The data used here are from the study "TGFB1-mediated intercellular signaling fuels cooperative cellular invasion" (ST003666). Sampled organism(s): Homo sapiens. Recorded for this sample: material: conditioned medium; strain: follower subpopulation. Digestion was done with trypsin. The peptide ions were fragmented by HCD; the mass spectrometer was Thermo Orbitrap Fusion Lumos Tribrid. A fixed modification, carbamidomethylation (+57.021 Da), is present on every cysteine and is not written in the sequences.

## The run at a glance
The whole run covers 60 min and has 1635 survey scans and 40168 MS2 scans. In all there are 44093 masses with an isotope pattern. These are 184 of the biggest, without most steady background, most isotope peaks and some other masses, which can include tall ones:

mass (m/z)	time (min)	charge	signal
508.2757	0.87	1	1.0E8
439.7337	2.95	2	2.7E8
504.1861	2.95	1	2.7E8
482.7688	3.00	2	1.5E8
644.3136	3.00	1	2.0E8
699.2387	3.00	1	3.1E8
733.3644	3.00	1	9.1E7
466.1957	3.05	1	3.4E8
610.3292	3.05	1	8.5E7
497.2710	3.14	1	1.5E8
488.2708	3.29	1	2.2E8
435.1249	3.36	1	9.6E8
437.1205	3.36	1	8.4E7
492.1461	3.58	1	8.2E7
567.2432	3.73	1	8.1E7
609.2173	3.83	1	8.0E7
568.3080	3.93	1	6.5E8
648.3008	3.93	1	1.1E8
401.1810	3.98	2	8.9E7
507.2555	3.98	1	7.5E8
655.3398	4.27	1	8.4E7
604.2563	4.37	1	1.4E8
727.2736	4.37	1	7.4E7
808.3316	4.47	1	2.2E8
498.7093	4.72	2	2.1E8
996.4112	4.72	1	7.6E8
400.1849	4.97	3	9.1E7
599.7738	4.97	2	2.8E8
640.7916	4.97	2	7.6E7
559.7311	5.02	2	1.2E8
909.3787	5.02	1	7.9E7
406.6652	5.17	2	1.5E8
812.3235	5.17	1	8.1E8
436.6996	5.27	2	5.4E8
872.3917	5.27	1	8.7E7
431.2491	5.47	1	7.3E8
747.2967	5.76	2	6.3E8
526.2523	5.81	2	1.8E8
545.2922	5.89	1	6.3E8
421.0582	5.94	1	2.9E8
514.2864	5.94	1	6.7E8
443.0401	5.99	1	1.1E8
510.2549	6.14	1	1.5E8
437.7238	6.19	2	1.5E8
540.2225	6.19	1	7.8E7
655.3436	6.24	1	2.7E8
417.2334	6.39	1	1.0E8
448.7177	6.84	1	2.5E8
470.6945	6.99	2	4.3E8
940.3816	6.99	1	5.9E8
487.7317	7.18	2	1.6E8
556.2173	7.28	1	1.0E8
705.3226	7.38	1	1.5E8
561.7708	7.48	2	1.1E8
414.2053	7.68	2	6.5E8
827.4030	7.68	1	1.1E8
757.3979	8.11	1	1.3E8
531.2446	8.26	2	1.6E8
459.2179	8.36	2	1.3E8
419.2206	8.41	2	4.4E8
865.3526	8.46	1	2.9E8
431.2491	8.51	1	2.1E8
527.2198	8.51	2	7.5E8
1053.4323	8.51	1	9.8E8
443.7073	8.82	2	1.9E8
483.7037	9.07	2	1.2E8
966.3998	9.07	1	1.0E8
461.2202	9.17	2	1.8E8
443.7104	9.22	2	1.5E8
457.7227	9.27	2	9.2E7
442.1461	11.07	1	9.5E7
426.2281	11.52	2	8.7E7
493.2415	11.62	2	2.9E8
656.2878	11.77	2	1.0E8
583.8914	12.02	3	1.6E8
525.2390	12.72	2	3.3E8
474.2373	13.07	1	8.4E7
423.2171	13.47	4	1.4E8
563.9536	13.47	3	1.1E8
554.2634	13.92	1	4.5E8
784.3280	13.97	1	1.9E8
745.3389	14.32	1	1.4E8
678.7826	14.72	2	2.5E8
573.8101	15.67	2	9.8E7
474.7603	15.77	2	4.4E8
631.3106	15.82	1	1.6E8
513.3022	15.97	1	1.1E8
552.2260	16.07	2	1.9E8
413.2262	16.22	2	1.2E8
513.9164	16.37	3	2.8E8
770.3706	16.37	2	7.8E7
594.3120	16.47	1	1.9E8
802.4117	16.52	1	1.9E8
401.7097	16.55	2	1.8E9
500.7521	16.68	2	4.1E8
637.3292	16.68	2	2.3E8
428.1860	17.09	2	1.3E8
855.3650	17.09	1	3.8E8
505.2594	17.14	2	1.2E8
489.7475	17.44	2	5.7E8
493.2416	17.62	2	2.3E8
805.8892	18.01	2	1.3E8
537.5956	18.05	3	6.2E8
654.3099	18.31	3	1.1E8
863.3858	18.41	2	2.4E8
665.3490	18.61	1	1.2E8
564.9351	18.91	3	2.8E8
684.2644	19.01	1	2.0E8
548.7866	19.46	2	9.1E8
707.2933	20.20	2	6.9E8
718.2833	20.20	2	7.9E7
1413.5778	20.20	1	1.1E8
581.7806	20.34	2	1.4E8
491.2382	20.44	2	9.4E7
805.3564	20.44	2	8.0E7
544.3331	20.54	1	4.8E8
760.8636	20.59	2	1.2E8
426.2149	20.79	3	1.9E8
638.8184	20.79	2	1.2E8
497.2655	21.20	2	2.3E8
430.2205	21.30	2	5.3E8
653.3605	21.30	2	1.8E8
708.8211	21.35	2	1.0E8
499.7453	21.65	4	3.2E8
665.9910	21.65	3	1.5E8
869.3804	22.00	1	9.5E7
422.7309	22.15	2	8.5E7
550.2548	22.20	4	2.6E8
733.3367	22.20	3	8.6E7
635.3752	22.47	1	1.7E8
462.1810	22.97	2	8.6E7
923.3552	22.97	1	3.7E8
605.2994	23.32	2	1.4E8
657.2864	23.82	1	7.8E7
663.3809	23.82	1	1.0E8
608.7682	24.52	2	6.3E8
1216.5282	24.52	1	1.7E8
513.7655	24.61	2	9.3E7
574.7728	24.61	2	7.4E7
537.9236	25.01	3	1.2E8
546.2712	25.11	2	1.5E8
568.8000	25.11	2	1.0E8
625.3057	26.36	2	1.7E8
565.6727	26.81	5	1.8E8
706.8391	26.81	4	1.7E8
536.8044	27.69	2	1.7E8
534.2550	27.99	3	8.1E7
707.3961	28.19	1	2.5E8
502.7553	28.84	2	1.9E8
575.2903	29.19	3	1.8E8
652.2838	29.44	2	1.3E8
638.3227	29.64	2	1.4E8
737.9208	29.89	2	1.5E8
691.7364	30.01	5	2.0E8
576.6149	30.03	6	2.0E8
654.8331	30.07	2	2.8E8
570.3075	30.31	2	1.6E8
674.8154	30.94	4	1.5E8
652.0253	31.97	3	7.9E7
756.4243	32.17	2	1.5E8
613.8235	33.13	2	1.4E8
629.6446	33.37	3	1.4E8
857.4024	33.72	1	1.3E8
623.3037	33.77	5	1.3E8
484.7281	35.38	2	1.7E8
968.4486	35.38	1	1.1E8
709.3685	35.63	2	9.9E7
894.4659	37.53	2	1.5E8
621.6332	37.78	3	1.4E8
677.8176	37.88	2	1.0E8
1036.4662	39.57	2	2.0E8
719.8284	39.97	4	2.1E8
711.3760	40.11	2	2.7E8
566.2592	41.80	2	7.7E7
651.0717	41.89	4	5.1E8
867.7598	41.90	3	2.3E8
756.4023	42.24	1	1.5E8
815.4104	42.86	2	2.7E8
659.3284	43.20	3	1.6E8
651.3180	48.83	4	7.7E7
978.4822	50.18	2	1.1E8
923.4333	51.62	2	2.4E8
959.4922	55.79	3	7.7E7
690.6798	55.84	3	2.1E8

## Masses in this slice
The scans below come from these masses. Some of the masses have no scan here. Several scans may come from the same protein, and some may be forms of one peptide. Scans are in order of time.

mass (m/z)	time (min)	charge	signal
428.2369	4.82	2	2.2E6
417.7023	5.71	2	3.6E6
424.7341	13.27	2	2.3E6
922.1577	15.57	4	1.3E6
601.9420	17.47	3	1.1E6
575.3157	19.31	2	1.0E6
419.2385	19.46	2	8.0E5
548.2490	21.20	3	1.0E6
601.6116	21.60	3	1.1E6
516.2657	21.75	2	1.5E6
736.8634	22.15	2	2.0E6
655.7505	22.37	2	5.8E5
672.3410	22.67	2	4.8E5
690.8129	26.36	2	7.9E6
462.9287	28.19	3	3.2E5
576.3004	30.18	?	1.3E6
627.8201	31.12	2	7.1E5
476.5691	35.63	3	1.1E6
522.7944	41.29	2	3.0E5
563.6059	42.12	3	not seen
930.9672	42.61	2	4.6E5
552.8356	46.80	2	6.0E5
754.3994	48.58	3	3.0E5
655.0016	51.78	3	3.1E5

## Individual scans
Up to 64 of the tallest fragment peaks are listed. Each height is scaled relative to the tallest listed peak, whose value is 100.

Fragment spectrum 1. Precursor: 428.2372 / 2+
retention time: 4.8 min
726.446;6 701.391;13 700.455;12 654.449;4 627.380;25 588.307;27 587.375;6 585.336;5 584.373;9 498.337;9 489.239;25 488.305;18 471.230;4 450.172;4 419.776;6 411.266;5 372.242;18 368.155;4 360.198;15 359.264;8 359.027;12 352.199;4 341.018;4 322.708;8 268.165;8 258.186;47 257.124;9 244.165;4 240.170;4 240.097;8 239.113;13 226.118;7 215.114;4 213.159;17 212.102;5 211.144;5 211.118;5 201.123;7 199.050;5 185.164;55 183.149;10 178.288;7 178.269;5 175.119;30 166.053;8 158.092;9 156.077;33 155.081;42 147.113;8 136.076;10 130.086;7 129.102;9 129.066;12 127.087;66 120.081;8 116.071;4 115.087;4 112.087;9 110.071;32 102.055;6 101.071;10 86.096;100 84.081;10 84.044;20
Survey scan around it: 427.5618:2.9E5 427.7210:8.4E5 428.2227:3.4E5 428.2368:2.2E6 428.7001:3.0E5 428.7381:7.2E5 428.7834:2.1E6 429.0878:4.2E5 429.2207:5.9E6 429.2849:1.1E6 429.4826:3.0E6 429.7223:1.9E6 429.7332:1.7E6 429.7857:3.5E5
Fragment matches: 84.044 -> Imm-E-H2O | 86.096 -> Imm-L/I | 101.071 -> Imm-Q | 102.055 -> Imm-E | 112.087 -> Imm-R-NH3 | 127.087 -> a2 | 155.081 -> b2 | 158.092 -> y1-NH3 | 175.119 -> y1 | 215.114 -> y2-NH3 | 240.170 -> a3 | 268.165 -> b3 | 360.198 -> y3 | 471.230 -> y4-H2O | 489.239 -> y4 | 588.307 -> y5 | 701.391 -> y6
Call: GPLVEQGR (near certain)

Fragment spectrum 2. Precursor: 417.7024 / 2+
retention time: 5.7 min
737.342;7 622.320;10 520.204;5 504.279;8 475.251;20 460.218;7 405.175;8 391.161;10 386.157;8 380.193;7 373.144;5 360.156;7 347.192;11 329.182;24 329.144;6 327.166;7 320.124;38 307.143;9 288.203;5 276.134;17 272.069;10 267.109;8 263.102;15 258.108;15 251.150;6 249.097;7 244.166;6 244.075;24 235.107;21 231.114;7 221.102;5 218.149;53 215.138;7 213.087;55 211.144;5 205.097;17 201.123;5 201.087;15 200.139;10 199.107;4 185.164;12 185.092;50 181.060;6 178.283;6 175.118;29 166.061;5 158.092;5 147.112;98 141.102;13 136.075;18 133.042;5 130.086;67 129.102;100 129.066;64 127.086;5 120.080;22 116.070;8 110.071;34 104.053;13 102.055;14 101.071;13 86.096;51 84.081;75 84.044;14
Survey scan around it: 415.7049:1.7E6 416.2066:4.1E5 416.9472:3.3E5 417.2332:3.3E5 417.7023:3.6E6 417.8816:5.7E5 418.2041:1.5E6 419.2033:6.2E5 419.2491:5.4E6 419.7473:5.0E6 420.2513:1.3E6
Fragment matches: 84.044 -> Imm-E-H2O | 84.081 -> Imm-K-NH3 | 102.055 -> Imm-E | 120.080 -> Imm-F | 129.102 -> y1-H2O | 130.086 -> y1-NH3 | 147.112 -> y1 | 185.092 -> a2 | 200.139 -> y2-H2O | 201.123 -> y2-NH3 | 213.087 -> b2 | 218.149 -> y2 | 258.108 -> internal GAE | 276.134 -> internal FGA | 320.124 -> internal DFG | 329.144 -> internal GAEA | 329.182 -> y3-H2O | 347.192 -> y3 | 360.156 -> b3 | 391.161 -> internal DFGA | 405.175 -> internal FGAE | 475.251 -> y5 | 622.320 -> y6 | 737.342 -> y7
Call: PDFGAEAK (near certain)

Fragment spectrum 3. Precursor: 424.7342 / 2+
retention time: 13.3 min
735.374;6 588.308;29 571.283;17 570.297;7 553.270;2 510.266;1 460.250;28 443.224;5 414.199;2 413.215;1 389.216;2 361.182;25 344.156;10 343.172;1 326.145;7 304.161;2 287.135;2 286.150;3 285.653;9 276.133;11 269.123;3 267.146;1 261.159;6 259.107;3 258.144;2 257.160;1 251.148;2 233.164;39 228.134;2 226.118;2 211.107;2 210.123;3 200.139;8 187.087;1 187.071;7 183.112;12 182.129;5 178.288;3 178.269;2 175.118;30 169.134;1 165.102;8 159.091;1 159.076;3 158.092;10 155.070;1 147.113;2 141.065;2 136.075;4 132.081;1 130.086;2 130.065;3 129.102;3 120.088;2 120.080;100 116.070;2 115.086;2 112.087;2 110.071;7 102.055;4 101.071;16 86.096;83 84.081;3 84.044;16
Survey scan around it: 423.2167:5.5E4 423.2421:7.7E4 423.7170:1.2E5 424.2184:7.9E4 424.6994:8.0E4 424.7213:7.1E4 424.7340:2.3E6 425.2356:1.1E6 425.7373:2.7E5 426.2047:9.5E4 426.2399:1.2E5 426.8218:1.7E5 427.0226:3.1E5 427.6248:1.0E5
Fragment matches: 84.044 -> Imm-E-H2O | 86.096 -> Imm-L/I | 101.071 -> Imm-Q | 102.055 -> Imm-E | 112.087 -> Imm-R-NH3 | 120.080 -> Imm-F | 158.092 -> y1-NH3 | 159.076 -> internal GE-CO | 175.118 -> y1 | 187.071 -> internal GE | 200.139 -> internal QV-CO | 228.134 -> internal QV | 233.164 -> a2 | 261.159 -> b2 | 276.133 -> internal FQ | 285.653 -> y5-H2O(2+) | 286.150 -> y2-H2O | 287.135 -> y2-NH3 | 304.161 -> y2 | 343.172 -> y3-H2O | 344.156 -> y3-NH3 | 361.182 -> y3 | 389.216 -> b3 | 414.199 -> internal QVGE | 443.224 -> y4-NH3 | 460.250 -> y4 | 570.297 -> y5-H2O | 571.283 -> y5-NH3 | 588.308 -> y5 | 735.374 -> y6
Call: LFQVGER (near certain)

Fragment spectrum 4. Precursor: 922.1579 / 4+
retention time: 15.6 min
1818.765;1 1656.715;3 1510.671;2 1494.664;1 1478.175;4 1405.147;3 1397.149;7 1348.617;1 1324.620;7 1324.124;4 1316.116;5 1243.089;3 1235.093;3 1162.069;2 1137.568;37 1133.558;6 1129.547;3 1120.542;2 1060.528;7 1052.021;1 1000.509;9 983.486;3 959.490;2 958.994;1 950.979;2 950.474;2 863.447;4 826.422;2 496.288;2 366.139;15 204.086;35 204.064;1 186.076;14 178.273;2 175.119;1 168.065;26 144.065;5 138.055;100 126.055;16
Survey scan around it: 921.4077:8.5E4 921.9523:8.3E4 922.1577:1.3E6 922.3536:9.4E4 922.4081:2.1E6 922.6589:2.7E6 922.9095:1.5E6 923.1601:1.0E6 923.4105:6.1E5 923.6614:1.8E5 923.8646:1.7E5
Fragment matches: 138.055 -> HexNAc fragment oxonium | 144.065 -> HexNAc fragment oxonium | 168.065 -> HexNAc-2H2O oxonium | 175.119 -> y1 | 186.076 -> HexNAc-H2O oxonium | 204.086 -> HexNAc oxonium | 366.139 -> HexHexNAc oxonium | 496.288 -> b4 | 826.422 -> b7 | 958.994 -> Y0(2+) | 959.490 -> Y0(2+) M+1 | 1060.528 -> Y1(2+) | 1120.542 -> b10-NH3 | 1133.558 -> Y1+Fuc(2+) | 1137.568 -> b10 | 1162.069 -> Y2(2+) | 1235.093 -> Y2+Fuc(2+) | 1243.089 -> Y3(2+) | 1324.124 -> Y4(2+) | 1324.620 -> Y4(2+) M+1 | 1405.147 -> Y5(2+)
Call: RLPEMAQPVDPAHN[Glycan:HexNAc4Hex5Fuc1]VSR (very likely)

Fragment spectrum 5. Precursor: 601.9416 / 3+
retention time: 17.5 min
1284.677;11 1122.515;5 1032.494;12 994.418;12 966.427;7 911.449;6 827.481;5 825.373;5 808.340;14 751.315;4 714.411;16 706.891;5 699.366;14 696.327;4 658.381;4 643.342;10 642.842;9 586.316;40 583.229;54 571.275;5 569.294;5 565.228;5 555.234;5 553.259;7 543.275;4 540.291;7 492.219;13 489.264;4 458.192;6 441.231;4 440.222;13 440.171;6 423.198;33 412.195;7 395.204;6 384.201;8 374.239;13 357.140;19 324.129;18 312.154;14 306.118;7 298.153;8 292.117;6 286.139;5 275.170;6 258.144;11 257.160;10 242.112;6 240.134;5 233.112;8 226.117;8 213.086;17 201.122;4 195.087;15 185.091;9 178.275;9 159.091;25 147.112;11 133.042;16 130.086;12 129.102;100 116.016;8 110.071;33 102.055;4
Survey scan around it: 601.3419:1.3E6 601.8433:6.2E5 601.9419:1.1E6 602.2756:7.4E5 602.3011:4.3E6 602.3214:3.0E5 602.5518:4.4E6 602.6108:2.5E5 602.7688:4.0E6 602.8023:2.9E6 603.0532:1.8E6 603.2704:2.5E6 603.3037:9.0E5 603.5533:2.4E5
Fragment matches: 102.055 -> Imm-E | 110.071 -> Imm-H | 185.091 -> a2 | 213.086 -> b2 | 286.139 -> a3 | 658.381 -> y5 | 1032.494 -> y9
Call: DPTGTYHGDSDLQLER (toss-up)

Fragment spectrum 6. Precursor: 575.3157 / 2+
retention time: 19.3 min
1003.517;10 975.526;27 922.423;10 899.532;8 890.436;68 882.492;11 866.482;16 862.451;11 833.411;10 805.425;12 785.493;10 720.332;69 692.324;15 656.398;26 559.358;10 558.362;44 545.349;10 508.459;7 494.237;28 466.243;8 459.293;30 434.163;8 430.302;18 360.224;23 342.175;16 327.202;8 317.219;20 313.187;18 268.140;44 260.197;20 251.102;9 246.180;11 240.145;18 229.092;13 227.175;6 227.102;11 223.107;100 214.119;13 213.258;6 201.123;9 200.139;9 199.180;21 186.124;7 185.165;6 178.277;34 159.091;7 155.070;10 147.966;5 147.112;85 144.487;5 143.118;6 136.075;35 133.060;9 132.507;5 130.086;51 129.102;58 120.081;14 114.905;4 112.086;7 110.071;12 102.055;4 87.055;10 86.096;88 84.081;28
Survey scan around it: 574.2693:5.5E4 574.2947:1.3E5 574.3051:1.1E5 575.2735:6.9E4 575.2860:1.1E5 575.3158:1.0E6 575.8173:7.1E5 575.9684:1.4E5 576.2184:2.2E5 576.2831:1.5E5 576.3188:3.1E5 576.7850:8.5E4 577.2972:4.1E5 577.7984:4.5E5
Fragment matches: 84.081 -> Imm-K-NH3 | 86.096 -> Imm-L/I | 102.055 -> Imm-E | 112.086 -> Imm-R-NH3 | 129.102 -> y1-H2O | 130.086 -> y1-NH3 | 147.112 -> y1 | 227.102 -> internal PE | 240.145 -> a2 | 260.197 -> y2 | 268.140 -> b2 | 317.219 -> y3 | 430.302 -> y4 | 466.243 -> a4 | 494.237 -> b4 | 656.398 -> y6 | 720.332 -> b6 | 805.425 -> a7 | 833.411 -> b7 | 882.492 -> y8 | 890.436 -> b8 | 975.526 -> a9 | 1003.517 -> b9
Call: [Gln->pyro-Glu]-QRPEPELGLK (near certain)

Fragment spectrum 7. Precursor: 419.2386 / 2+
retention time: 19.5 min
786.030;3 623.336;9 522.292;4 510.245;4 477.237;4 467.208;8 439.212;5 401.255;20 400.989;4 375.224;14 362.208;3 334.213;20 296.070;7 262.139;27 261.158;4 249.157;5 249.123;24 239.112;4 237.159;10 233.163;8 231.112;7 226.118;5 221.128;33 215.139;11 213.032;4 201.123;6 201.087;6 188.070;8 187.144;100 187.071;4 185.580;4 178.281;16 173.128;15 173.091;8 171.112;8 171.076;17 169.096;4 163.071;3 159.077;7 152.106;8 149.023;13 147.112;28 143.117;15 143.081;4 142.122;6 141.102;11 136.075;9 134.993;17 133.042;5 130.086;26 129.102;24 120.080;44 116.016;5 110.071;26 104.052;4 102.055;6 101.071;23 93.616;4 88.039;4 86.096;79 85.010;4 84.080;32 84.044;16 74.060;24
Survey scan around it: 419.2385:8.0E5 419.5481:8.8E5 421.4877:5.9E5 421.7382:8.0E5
Fragment matches: 74.060 -> a1 | 84.080 -> Imm-K-NH3 | 86.096 -> Imm-L/I | 88.039 -> Imm-D | 120.080 -> Imm-F | 129.102 -> y1-H2O | 130.086 -> y1-NH3 | 147.112 -> y1 | 187.144 -> a2 | 215.139 -> b2 | 221.128 -> internal TF-CO | 231.112 -> internal TF-H2O | 233.163 -> internal FI-CO | 249.123 -> internal TF | 261.158 -> internal FI | 262.139 -> y2 | 362.208 -> internal LTF | 375.224 -> y3 | 477.237 -> internal TFID | 522.292 -> y4 | 623.336 -> y5
Call: TLTFIDK (near certain)

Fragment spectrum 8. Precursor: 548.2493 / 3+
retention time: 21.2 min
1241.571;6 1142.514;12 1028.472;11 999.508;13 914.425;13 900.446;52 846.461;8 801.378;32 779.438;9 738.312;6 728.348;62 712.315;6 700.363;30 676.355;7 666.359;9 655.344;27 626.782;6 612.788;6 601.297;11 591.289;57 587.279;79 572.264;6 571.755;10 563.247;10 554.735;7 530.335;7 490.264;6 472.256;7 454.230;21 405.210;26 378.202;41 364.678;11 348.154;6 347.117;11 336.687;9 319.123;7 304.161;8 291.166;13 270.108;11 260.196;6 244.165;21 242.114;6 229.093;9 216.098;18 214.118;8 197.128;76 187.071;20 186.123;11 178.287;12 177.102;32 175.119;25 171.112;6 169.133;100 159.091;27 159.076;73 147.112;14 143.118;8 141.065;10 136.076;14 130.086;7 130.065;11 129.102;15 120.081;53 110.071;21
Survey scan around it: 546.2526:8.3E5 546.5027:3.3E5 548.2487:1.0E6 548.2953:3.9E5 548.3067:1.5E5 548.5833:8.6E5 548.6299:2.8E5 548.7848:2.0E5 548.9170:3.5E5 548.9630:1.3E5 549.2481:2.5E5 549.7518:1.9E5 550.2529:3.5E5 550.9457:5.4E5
Fragment matches: 110.071 -> Imm-H | 159.076 -> a2 | 159.091 -> Imm-W | 175.119 -> y1 | 187.071 -> b2 | 270.108 -> b3-H2O | 304.161 -> y2 | 364.678 -> y5(2+) | 405.210 -> y3 | 563.247 -> y8-NH3(2+) | 571.755 -> y8(2+) | 591.289 -> y4 | 612.788 -> y9-NH3(2+) | 728.348 -> y5 | 914.425 -> y6 | 1028.472 -> y7 | 1142.514 -> y8 | 1241.571 -> y9
Call: DATNVNNWHWTER (near certain)

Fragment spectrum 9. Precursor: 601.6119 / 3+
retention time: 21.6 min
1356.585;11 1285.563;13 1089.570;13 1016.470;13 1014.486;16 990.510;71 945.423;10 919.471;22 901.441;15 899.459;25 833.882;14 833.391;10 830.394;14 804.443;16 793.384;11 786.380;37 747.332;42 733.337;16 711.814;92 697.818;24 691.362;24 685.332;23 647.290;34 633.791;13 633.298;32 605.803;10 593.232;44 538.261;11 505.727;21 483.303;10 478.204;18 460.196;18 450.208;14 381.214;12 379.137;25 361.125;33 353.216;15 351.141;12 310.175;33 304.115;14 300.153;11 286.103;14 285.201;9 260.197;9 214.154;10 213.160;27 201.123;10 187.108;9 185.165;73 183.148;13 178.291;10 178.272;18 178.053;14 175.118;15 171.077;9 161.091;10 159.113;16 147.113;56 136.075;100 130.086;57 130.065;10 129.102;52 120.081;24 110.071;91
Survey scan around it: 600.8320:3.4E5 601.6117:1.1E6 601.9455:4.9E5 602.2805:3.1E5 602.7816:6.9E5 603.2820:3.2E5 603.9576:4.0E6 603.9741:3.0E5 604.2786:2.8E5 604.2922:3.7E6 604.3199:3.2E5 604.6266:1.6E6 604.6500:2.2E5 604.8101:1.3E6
Fragment matches: 110.071 -> Imm-H | 120.081 -> Imm-F | 129.102 -> y1-H2O | 130.086 -> y1-NH3 | 136.075 -> Imm-Y | 147.113 -> y1 | 159.113 -> internal SV-CO | 187.108 -> internal SV | 310.175 -> y2 | 351.141 -> a4 | 361.125 -> b4-H2O | 379.137 -> b4 | 381.214 -> y3 | 450.208 -> a5 | 460.196 -> b5-H2O | 478.204 -> b5 | 505.727 -> b9(2+) | 593.232 -> b6 | 605.803 -> y9(2+) | 647.290 -> b11(2+) | 711.814 -> b12(2+) | 747.332 -> b13(2+) | 793.384 -> y6 | 833.391 -> y14(2+)
Call: HD[Dehydrated]GSVDFNRPWEAYK (likely); alternatively HDGS[Dehydrated]VDFNRPWEAYK (long shot)
Same sequence; the site is what is uncertain.

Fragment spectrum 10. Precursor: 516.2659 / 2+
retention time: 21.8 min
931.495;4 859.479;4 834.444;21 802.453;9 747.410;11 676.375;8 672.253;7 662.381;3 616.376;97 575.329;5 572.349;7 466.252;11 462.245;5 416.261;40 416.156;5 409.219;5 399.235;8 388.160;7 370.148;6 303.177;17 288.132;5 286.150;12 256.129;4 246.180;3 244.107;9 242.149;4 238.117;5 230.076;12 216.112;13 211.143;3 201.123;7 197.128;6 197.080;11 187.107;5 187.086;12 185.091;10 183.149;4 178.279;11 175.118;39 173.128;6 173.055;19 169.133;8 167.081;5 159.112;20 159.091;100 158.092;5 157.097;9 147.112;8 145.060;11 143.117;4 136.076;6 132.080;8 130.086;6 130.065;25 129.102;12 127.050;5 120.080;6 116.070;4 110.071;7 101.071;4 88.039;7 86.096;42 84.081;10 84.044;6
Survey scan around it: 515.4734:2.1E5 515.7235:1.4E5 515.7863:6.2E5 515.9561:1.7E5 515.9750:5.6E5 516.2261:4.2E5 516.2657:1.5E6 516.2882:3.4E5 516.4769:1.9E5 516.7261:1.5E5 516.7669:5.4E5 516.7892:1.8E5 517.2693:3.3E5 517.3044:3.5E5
Fragment matches: 84.044 -> Imm-Q-NH3 | 86.096 -> Imm-L/I | 88.039 -> a1 | 101.071 -> Imm-Q | 145.060 -> a2 | 158.092 -> y1-NH3 | 159.091 -> Imm-W | 173.055 -> b2 | 173.128 -> internal TV-CO | 175.118 -> y1 | 201.123 -> internal TV | 216.112 -> internal GW-CO | 230.076 -> b3 | 242.149 -> internal IQ | 244.107 -> internal GW | 286.150 -> y2-NH3 | 288.132 -> internal WT | 303.177 -> y2 | 388.160 -> a4 | 399.235 -> y3-NH3 | 416.156 -> b4 | 416.261 -> y3 | 616.376 -> y5 | 802.453 -> y6 | 859.479 -> y7
Call: DGGWTVIQR (near certain)

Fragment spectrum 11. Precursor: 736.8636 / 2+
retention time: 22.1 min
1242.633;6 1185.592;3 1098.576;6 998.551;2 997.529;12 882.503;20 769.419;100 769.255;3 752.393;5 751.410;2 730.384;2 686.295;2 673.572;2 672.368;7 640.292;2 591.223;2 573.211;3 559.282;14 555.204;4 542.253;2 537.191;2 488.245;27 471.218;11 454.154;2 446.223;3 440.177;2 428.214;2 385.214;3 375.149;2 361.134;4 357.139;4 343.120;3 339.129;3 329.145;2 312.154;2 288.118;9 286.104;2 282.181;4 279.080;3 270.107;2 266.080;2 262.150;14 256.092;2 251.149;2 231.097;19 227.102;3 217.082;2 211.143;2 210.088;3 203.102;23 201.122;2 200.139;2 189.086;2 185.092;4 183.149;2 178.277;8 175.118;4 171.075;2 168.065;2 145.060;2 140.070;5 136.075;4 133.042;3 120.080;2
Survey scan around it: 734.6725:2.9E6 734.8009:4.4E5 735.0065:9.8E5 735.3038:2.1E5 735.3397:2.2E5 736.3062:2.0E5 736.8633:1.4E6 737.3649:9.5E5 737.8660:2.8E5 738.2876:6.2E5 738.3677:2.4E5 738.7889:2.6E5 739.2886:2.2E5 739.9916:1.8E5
Fragment matches: 145.060 -> internal GS | 171.075 -> internal ST-H2O | 175.118 -> y1 | 183.149 -> internal LP-CO | 189.086 -> internal ST | 203.102 -> a2 | 211.143 -> internal LP | 217.082 -> internal TD | 227.102 -> internal PE | 231.097 -> b2 | 262.150 -> y2 | 270.107 -> b3-H2O | 282.181 -> internal PLA | 288.118 -> b3 | 357.139 -> b4-H2O | 361.134 -> internal GSTD | 375.149 -> b4 | 385.214 -> y7(2+) | 471.218 -> y4-NH3 | 488.245 -> y4 | 542.253 -> y5-NH3 | 559.282 -> y5 | 573.211 -> b6-H2O | 591.223 -> b6 | 672.368 -> y6 | 686.295 -> b7-H2O | 751.410 -> y7-H2O | 752.393 -> y7-NH3 | 769.419 -> y7 | 882.503 -> y8 | 997.529 -> y9 | 1098.576 -> y10 | 1242.633 -> y12
Call: TEGSTDLPLAPESR (near certain)

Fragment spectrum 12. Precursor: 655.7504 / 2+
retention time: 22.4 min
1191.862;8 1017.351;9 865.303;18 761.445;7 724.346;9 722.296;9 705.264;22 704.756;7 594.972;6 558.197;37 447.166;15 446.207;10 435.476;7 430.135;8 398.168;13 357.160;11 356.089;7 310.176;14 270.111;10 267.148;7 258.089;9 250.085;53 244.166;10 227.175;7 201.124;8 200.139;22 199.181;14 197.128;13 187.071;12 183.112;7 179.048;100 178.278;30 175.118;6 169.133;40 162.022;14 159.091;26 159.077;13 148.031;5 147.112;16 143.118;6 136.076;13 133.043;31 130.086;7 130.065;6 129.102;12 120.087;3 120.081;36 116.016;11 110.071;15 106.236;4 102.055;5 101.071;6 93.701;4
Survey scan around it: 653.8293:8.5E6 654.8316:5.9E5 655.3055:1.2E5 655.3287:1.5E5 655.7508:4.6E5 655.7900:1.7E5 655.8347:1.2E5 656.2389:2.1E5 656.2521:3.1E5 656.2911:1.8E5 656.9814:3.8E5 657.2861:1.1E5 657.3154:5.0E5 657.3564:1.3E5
Fragment matches: 101.071 -> Imm-Q | 120.081 -> Imm-F | 133.043 -> a1 | 169.133 -> internal PV-CO | 179.048 -> y1 | 197.128 -> internal PV | 250.085 -> y2 | 258.089 -> b2 | 270.111 -> internal PDG | 357.160 -> internal CPV | 398.168 -> internal PDGQ | 430.135 -> b4 | 446.207 -> y4 | 558.197 -> b5 | 705.264 -> b6 | 865.303 -> b7
Call: CPDGQFCPVAC (near certain)

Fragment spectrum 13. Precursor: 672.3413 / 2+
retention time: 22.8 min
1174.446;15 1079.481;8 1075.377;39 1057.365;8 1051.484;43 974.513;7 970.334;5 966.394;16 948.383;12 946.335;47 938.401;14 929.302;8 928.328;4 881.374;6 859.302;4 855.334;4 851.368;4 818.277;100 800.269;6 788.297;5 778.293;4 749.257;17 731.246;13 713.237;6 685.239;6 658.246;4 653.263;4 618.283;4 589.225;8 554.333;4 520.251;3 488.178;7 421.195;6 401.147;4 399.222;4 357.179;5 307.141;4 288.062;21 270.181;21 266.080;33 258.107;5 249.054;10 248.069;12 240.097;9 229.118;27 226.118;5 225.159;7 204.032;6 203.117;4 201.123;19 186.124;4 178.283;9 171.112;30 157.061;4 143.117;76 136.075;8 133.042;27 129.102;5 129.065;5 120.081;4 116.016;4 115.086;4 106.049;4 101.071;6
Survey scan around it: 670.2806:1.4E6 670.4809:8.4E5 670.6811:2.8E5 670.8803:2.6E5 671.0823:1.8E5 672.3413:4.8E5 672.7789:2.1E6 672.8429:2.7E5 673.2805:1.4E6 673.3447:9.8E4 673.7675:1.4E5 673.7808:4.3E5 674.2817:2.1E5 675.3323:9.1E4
Fragment matches: 101.071 -> Imm-Q | 120.081 -> Imm-F | 129.102 -> y1-H2O | 133.042 -> Imm-C(cam) | 226.118 -> b2 | 307.141 -> y2 | 421.195 -> y3 | 520.251 -> y4 | 974.513 -> y8
Call: PQGSPPFLVNCK (toss-up)

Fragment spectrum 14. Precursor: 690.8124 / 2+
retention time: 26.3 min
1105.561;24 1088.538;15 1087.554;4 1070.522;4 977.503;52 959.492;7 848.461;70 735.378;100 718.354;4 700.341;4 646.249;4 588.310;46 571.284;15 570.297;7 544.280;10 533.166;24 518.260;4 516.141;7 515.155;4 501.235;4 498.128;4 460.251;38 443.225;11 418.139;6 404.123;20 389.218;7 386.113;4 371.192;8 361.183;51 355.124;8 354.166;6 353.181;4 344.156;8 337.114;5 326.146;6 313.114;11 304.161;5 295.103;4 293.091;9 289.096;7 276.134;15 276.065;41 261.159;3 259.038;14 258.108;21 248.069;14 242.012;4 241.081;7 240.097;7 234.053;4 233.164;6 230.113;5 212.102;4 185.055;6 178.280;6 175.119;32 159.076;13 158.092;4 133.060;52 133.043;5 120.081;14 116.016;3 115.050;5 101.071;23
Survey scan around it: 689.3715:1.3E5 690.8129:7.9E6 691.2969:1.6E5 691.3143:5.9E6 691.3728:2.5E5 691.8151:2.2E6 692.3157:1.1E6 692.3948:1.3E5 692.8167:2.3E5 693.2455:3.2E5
Against scan 3, this peptide measures about 532.16 Da heavier. Recurring here: that scan's y1, y2, y3, y4, y5 and y6.
Fragment matches: 101.071 -> Imm-Q | 120.081 -> Imm-F | 133.043 -> Imm-C(cam) | 158.092 -> y1-NH3 | 175.119 -> y1 | 230.113 -> internal QE-CO | 233.164 -> internal LF-CO | 240.097 -> internal QE-H2O | 248.069 -> a2 | 258.108 -> internal QE | 261.159 -> internal LF | 276.065 -> b2 | 276.134 -> internal FQ | 289.096 -> internal CQ | 304.161 -> y2 | 344.156 -> y3-NH3 | 353.181 -> internal QEL-H2O | 361.183 -> y3 | 371.192 -> internal QEL | 386.113 -> b3-H2O | 389.218 -> internal LFQ | 404.123 -> b3 | 418.139 -> internal CQE | 443.225 -> y4-NH3 | 460.251 -> y4 | 515.155 -> b4-H2O | 516.141 -> b4-NH3 | 518.260 -> internal QELF | 533.166 -> b4 | 544.280 -> y9-H2O(2+) | 570.297 -> y5-H2O | 571.284 -> y5-NH3 | 588.310 -> y5 | 646.249 -> b5 | 718.354 -> y6-NH3 | 735.378 -> y6 | 848.461 -> y7 | 959.492 -> y8-H2O | 977.503 -> y8 | 1087.554 -> y9-H2O | 1088.538 -> y9-NH3 | 1105.561 -> y9
Call: DCQELFQVGER (near certain)

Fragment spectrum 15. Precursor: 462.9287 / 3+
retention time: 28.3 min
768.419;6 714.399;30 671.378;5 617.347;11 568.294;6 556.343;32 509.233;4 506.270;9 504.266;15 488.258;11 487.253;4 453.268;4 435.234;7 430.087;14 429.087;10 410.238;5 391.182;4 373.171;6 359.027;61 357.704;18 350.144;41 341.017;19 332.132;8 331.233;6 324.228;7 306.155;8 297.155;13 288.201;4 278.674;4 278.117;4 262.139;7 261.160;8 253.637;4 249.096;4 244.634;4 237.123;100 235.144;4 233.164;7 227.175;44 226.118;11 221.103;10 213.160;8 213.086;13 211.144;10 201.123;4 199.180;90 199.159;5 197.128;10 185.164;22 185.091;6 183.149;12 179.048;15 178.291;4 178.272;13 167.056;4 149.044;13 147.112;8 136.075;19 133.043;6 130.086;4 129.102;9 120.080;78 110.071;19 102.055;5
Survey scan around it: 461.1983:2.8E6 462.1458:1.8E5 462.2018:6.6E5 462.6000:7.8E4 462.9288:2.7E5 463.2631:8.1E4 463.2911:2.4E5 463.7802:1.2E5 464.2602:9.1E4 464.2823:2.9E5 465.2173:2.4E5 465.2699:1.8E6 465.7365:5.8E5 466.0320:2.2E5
Fragment matches: 110.071 -> Imm-H | 129.102 -> y1-H2O | 130.086 -> y1-NH3 | 147.112 -> y1 | 244.634 -> b5-H2O(2+) | 253.637 -> b5(2+) | 278.674 -> y5(2+) | 306.155 -> b3 | 331.233 -> y3 | 488.258 -> b5-H2O | 506.270 -> b5 | 556.343 -> y5 | 768.419 -> y7
Call: PAHLSLPDPQALK (likely)

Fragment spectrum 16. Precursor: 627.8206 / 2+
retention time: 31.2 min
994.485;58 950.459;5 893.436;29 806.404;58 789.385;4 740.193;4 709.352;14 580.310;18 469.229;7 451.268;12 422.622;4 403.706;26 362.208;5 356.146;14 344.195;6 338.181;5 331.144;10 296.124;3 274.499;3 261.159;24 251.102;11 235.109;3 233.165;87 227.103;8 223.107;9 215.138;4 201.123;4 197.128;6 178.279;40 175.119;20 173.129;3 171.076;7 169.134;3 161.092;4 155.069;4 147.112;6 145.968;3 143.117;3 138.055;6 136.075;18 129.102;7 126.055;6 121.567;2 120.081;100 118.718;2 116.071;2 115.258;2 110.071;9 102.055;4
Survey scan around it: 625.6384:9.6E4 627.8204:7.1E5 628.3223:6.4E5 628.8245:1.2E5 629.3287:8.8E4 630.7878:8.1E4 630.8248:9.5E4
Fragment matches: 102.055 -> Imm-E | 120.081 -> Imm-F | 136.075 -> Imm-Y | 175.119 -> y1 | 197.128 -> internal LT-H2O | 215.138 -> internal LT | 227.103 -> internal PE | 233.165 -> a2 | 261.159 -> b2 | 338.181 -> y2 | 344.195 -> b3-H2O | 356.146 -> internal PEE | 362.208 -> b3 | 403.706 -> y6(2+) | 451.268 -> y3 | 469.229 -> internal PEEL | 580.310 -> y4 | 709.352 -> y5 | 789.385 -> y6-NH3 | 806.404 -> y6 | 893.436 -> y7 | 994.485 -> y8
Call: FLTSPEELYR (near certain)

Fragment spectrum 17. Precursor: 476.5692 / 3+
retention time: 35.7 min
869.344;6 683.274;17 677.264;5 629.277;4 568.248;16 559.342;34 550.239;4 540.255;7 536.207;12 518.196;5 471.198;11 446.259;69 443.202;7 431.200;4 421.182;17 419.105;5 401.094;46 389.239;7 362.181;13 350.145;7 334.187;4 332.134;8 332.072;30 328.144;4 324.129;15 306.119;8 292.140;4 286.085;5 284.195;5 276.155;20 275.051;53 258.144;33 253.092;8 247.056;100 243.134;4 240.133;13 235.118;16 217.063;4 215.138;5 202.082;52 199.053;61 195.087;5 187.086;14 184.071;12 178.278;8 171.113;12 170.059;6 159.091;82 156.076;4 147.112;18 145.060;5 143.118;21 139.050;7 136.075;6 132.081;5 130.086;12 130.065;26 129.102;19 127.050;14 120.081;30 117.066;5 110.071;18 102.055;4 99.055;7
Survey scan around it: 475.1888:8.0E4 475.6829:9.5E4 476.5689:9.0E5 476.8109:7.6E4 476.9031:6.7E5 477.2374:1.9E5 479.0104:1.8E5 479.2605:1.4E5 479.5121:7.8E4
Fragment matches: 102.055 -> Imm-E | 110.071 -> Imm-H | 120.081 -> Imm-F | 129.102 -> y1-H2O | 130.086 -> y1-NH3 | 147.112 -> y1 | 159.091 -> Imm-W | 258.144 -> y2-H2O | 276.155 -> y2 | 284.195 -> internal LGL | 292.140 -> internal PHG | 306.119 -> internal HGE-H2O | 324.129 -> internal HGE | 332.134 -> b3-H2O | 350.145 -> b3 | 389.239 -> y3 | 421.182 -> internal PHGE | 446.259 -> y4 | 471.198 -> internal HGEF | 518.196 -> b5-H2O | 536.207 -> b5 | 559.342 -> y5 | 568.248 -> internal PHGEF | 683.274 -> b6
Call: DPHGEFWLGLEK (near certain)

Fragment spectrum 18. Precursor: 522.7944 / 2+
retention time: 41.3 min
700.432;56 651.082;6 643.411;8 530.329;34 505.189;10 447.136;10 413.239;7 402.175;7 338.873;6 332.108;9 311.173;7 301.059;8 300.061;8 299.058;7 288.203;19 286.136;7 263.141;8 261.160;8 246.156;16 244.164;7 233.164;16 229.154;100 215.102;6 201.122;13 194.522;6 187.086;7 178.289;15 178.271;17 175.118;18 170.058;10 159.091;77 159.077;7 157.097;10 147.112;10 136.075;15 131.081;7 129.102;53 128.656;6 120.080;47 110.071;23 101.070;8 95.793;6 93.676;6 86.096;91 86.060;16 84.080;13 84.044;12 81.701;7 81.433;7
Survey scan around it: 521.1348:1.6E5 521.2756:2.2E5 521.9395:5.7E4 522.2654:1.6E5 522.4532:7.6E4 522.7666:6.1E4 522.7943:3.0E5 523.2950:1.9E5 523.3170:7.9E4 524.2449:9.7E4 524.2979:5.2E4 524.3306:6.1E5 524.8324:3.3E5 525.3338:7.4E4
Fragment matches: 84.044 -> Imm-E-H2O | 86.096 -> Imm-L/I | 131.081 -> a2 | 159.077 -> b2 | 159.091 -> Imm-W | 175.118 -> y1 | 288.203 -> y2 | 402.175 -> b4 | 413.239 -> internal GILE | 530.329 -> y4 | 643.411 -> y5 | 700.432 -> y6
Call: TGWGILEIR (near certain)

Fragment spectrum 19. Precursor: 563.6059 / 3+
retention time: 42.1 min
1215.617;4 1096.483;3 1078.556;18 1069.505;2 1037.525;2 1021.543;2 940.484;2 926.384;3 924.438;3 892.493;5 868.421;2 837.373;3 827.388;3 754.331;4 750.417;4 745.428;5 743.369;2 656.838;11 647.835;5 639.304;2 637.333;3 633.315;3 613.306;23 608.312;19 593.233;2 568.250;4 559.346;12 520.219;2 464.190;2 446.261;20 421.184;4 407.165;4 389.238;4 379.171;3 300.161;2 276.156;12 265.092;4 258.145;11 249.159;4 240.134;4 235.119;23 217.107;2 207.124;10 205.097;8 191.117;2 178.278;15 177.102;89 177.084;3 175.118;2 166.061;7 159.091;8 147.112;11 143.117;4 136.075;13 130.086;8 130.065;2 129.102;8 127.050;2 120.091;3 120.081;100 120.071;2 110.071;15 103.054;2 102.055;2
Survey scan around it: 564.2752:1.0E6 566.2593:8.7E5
Compared with scan 17, the neutral mass is about 261.11 Da heavier. Shared peaks include that scan's y1, y2, y3, y4 and y5.
Fragment matches: 102.055 -> Imm-E | 110.071 -> Imm-H | 120.081 -> Imm-F | 129.102 -> y1-H2O | 130.086 -> y1-NH3 | 147.112 -> y1 | 159.091 -> Imm-W | 177.102 -> a2 | 205.097 -> b2 | 207.124 -> internal PH-CO | 235.119 -> internal PH | 258.145 -> y2-H2O | 276.156 -> y2 | 389.238 -> y3 | 407.165 -> internal GDPH | 421.184 -> internal PHGE | 446.261 -> y4 | 520.219 -> internal GEFW | 559.346 -> y5 | 568.250 -> internal PHGEF | 608.312 -> y10(2+) | 647.835 -> y11-H2O(2+) | 656.838 -> y11(2+) | 745.428 -> y6 | 754.331 -> internal PHGEFW | 892.493 -> y7 | 926.384 -> b9-H2O | 1021.543 -> y8 | 1078.556 -> y9 | 1215.617 -> y10
Call: GFGDPHGEFWLGLEK (near certain)

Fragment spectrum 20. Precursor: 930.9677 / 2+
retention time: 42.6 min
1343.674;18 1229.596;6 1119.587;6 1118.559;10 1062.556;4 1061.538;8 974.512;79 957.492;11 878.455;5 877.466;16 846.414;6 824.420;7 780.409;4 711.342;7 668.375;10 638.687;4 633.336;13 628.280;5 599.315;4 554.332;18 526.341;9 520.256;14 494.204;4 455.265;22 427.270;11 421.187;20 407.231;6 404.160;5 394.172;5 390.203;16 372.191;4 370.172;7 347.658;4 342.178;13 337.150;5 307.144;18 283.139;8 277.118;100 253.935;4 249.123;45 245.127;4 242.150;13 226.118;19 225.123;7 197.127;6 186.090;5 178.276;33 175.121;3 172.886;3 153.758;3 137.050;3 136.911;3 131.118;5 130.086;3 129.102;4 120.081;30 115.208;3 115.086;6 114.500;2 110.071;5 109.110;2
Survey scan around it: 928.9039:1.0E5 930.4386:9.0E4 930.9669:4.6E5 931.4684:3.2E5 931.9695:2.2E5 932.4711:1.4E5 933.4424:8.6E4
Fragment matches: 120.081 -> Imm-F | 129.102 -> y1-H2O | 130.086 -> y1-NH3 | 226.118 -> internal QP | 242.150 -> internal IQ | 245.127 -> internal PF | 249.123 -> a2 | 277.118 -> b2 | 283.139 -> internal PQG | 307.144 -> y2 | 342.178 -> internal PPF | 370.172 -> internal PQGS | 372.191 -> b3-H2O | 390.203 -> b3 | 404.160 -> y3-NH3 | 421.187 -> y3 | 455.265 -> internal PPFL | 520.256 -> y4 | 554.332 -> internal PPFLV | 633.336 -> y5 | 668.375 -> internal PPFLVN | 780.409 -> y6 | 877.466 -> y7 | 957.492 -> y8-NH3 | 974.512 -> y8 | 1061.538 -> y9 | 1118.559 -> y10 | 1229.596 -> y11-NH3 | 1343.674 -> y12
Call: FEIQPQGSPPFLVNCK (near certain)

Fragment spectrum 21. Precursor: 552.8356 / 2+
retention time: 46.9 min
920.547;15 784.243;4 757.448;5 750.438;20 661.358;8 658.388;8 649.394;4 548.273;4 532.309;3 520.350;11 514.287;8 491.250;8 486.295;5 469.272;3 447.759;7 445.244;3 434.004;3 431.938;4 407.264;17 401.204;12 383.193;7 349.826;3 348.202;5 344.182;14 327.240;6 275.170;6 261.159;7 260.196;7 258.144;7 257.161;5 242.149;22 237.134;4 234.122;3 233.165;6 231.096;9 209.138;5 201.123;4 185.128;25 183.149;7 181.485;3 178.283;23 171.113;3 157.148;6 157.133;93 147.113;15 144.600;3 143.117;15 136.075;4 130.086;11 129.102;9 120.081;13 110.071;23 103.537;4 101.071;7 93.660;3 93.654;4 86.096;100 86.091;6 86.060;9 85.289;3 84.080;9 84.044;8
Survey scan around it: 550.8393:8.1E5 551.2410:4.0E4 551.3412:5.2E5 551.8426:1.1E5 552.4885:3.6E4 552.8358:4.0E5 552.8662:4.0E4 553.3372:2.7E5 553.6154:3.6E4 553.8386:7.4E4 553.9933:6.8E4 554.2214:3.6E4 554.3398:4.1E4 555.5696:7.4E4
Fragment matches: 84.044 -> Imm-E-H2O | 84.080 -> Imm-K-NH3 | 86.096 -> Imm-L/I | 120.081 -> Imm-F | 129.102 -> y1-H2O | 130.086 -> y1-NH3 | 143.117 -> internal LG-CO | 147.113 -> y1 | 157.133 -> a2 | 171.113 -> internal LG | 185.128 -> b2 | 231.096 -> internal TE | 233.165 -> internal IF-CO | 242.149 -> b3 | 260.196 -> y2 | 261.159 -> internal IF | 344.182 -> internal ITE | 401.204 -> internal GITE | 407.264 -> y3 | 491.250 -> internal TEIF | 520.350 -> y4 | 649.394 -> y5 | 750.438 -> y6 | 920.547 -> y8
Call: ALGITEIFIK (near certain)

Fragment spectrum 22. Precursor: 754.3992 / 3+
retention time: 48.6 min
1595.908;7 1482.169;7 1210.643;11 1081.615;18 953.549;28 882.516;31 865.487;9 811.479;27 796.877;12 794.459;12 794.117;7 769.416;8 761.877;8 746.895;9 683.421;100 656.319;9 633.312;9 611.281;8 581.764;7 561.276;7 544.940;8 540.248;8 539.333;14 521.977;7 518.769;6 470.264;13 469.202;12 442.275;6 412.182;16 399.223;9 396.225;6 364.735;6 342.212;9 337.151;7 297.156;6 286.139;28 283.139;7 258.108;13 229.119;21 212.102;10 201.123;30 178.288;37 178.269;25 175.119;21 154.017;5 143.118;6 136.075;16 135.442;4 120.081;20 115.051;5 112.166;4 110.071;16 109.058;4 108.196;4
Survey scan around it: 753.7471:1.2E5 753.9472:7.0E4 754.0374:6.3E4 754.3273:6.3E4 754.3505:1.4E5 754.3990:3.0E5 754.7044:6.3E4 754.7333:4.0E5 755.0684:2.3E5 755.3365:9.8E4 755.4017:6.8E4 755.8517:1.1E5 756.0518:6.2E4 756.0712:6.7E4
Fragment matches: 115.051 -> internal GG | 175.119 -> y1 | 201.123 -> a2 | 212.102 -> internal PGG | 229.119 -> b2 | 258.108 -> internal AAD | 283.139 -> internal PGGA | 286.139 -> b3 | 297.156 -> internal AQP | 342.212 -> y6(2+) | 396.225 -> internal PQAV | 399.223 -> b4 | 412.182 -> internal PGGAE | 469.202 -> internal PGGAEG | 470.264 -> b5 | 656.319 -> b7 | 683.421 -> y6 | 746.895 -> y16(2+) | 769.416 -> b8 | 794.459 -> y7-NH3 | 811.479 -> y7 | 865.487 -> y8-NH3 | 882.516 -> y8 | 953.549 -> y9 | 1081.615 -> y11 | 1210.643 -> y12
Call: DLGLAADLPGGAEGAAAQPQAVLR (near certain)

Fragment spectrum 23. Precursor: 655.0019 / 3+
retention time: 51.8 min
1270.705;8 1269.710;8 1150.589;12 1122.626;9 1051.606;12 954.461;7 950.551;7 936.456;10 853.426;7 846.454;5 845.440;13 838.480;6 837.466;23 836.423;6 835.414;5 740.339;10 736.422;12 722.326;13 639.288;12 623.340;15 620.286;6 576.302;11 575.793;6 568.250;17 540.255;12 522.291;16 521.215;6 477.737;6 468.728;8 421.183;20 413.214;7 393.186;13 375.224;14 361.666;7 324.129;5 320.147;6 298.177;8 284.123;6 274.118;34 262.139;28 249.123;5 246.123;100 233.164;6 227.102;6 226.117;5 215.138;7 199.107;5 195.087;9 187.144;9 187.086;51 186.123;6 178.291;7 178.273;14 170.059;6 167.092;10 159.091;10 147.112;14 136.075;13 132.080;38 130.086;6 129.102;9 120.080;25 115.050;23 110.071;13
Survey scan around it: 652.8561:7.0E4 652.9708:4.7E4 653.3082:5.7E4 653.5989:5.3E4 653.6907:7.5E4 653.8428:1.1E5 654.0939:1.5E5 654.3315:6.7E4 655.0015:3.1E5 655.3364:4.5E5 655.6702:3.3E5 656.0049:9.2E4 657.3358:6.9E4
Against scan 7, this peptide measures about 1125.52 Da heavier. The peaks in common include scan 7's y1, y2, y3, y4 and y5.
Fragment matches: 110.071 -> Imm-H | 120.080 -> Imm-F | 129.102 -> y1-H2O | 130.086 -> y1-NH3 | 147.112 -> y1 | 159.091 -> Imm-W | 167.092 -> internal GH-CO | 187.144 -> internal TI-CO | 195.087 -> internal GH | 199.107 -> internal PE-CO | 215.138 -> internal TI | 227.102 -> internal PE | 246.123 -> a2 | 249.123 -> internal TF | 262.139 -> y2 | 274.118 -> b2 | 284.123 -> internal PEG | 324.129 -> internal EGH | 375.224 -> y3 | 421.183 -> b7(2+) | 522.291 -> y4 | 568.250 -> internal PEGHF | 623.340 -> y5 | 639.288 -> internal PEGHFA | 736.422 -> y6 | 837.466 -> y7 | 845.440 -> y15(2+) | 950.551 -> y8 | 1051.606 -> y9 | 1122.626 -> y10 | 1269.710 -> y11 | 1270.705 -> y11 M+1
Call: SWPEGHFATITLTFIDK (near certain)

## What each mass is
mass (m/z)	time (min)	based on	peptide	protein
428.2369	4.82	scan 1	GPLVEQGR	APOE
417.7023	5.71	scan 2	PDFGAEAK	PRSS23
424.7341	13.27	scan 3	LFQVGER	ANGPTL4
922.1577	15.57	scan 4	RLPEMAQPVDPAHN[Glycan:HexNAc4Hex5Fuc1]VSR	ANGPTL4
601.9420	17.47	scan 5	DPTGTYHGDSDLQLER (uncertain)	TUBB4B (or a close relative), if the peptide is right
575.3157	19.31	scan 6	[Gln->pyro-Glu]-QRPEPELGLK	SLC38A10
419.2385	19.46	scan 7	TLTFIDK	AHSA1
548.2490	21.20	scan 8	DATNVNNWHWTER	AHSA1
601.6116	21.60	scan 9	HD[Dehydrated]GSVDFNRPWEAYK (site uncertain)	ANGPTL4
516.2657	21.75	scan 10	DGGWTVIQR	ANGPTL4
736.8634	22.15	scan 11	TEGSTDLPLAPESR	ANGPTL4
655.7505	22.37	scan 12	CPDGQFCPVAC	GRN
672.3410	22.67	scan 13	PQGSPPFLVNCK (only a guess)	ANGPTL4, if the peptide is right
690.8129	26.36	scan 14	DCQELFQVGER	ANGPTL4
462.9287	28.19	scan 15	PAHLSLPDPQALK (uncertain)	GRN, if the peptide is right
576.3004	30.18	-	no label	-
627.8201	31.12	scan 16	FLTSPEELYR	AHSA1
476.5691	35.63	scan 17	DPHGEFWLGLEK	ANGPTL4
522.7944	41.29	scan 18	TGWGILEIR	PLBD1
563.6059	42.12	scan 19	GFGDPHGEFWLGLEK	ANGPTL4
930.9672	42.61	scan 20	FEIQPQGSPPFLVNCK	ANGPTL4
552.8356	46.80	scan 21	ALGITEIFIK	SERPINI1
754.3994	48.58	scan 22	DLGLAADLPGGAEGAAAQPQAVLR	SLC38A10
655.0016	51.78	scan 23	SWPEGHFATITLTFIDK	AHSA1

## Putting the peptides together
- Scans 3, 4, 9, 10, 11, 14, 17, 19 and 20: 9 peptides of Angiopoietin-related protein 4 (ANGPTL4, Q9BY76). These scans cover residues 83-96, 164-180, 187-197, 202-217, 221-229, 231-245 and 247-261 of its 406 residues. Scan 13 may belong here too.
- Scans 6 and 22: 2 peptides of Solute carrier family 38 member 10 (SLC38A10, Q9HBR0). These scans cover residues 934-957 and 1014-1023 of its 1119 residues.
- Scans 7, 8, 16 and 23: 4 peptides of Activator of 90 kDa heat shock protein ATPase homolog 1 (AHSA1, O95433). These scans cover residues 18-30, 215-224 and 278-294 of its 338 residues.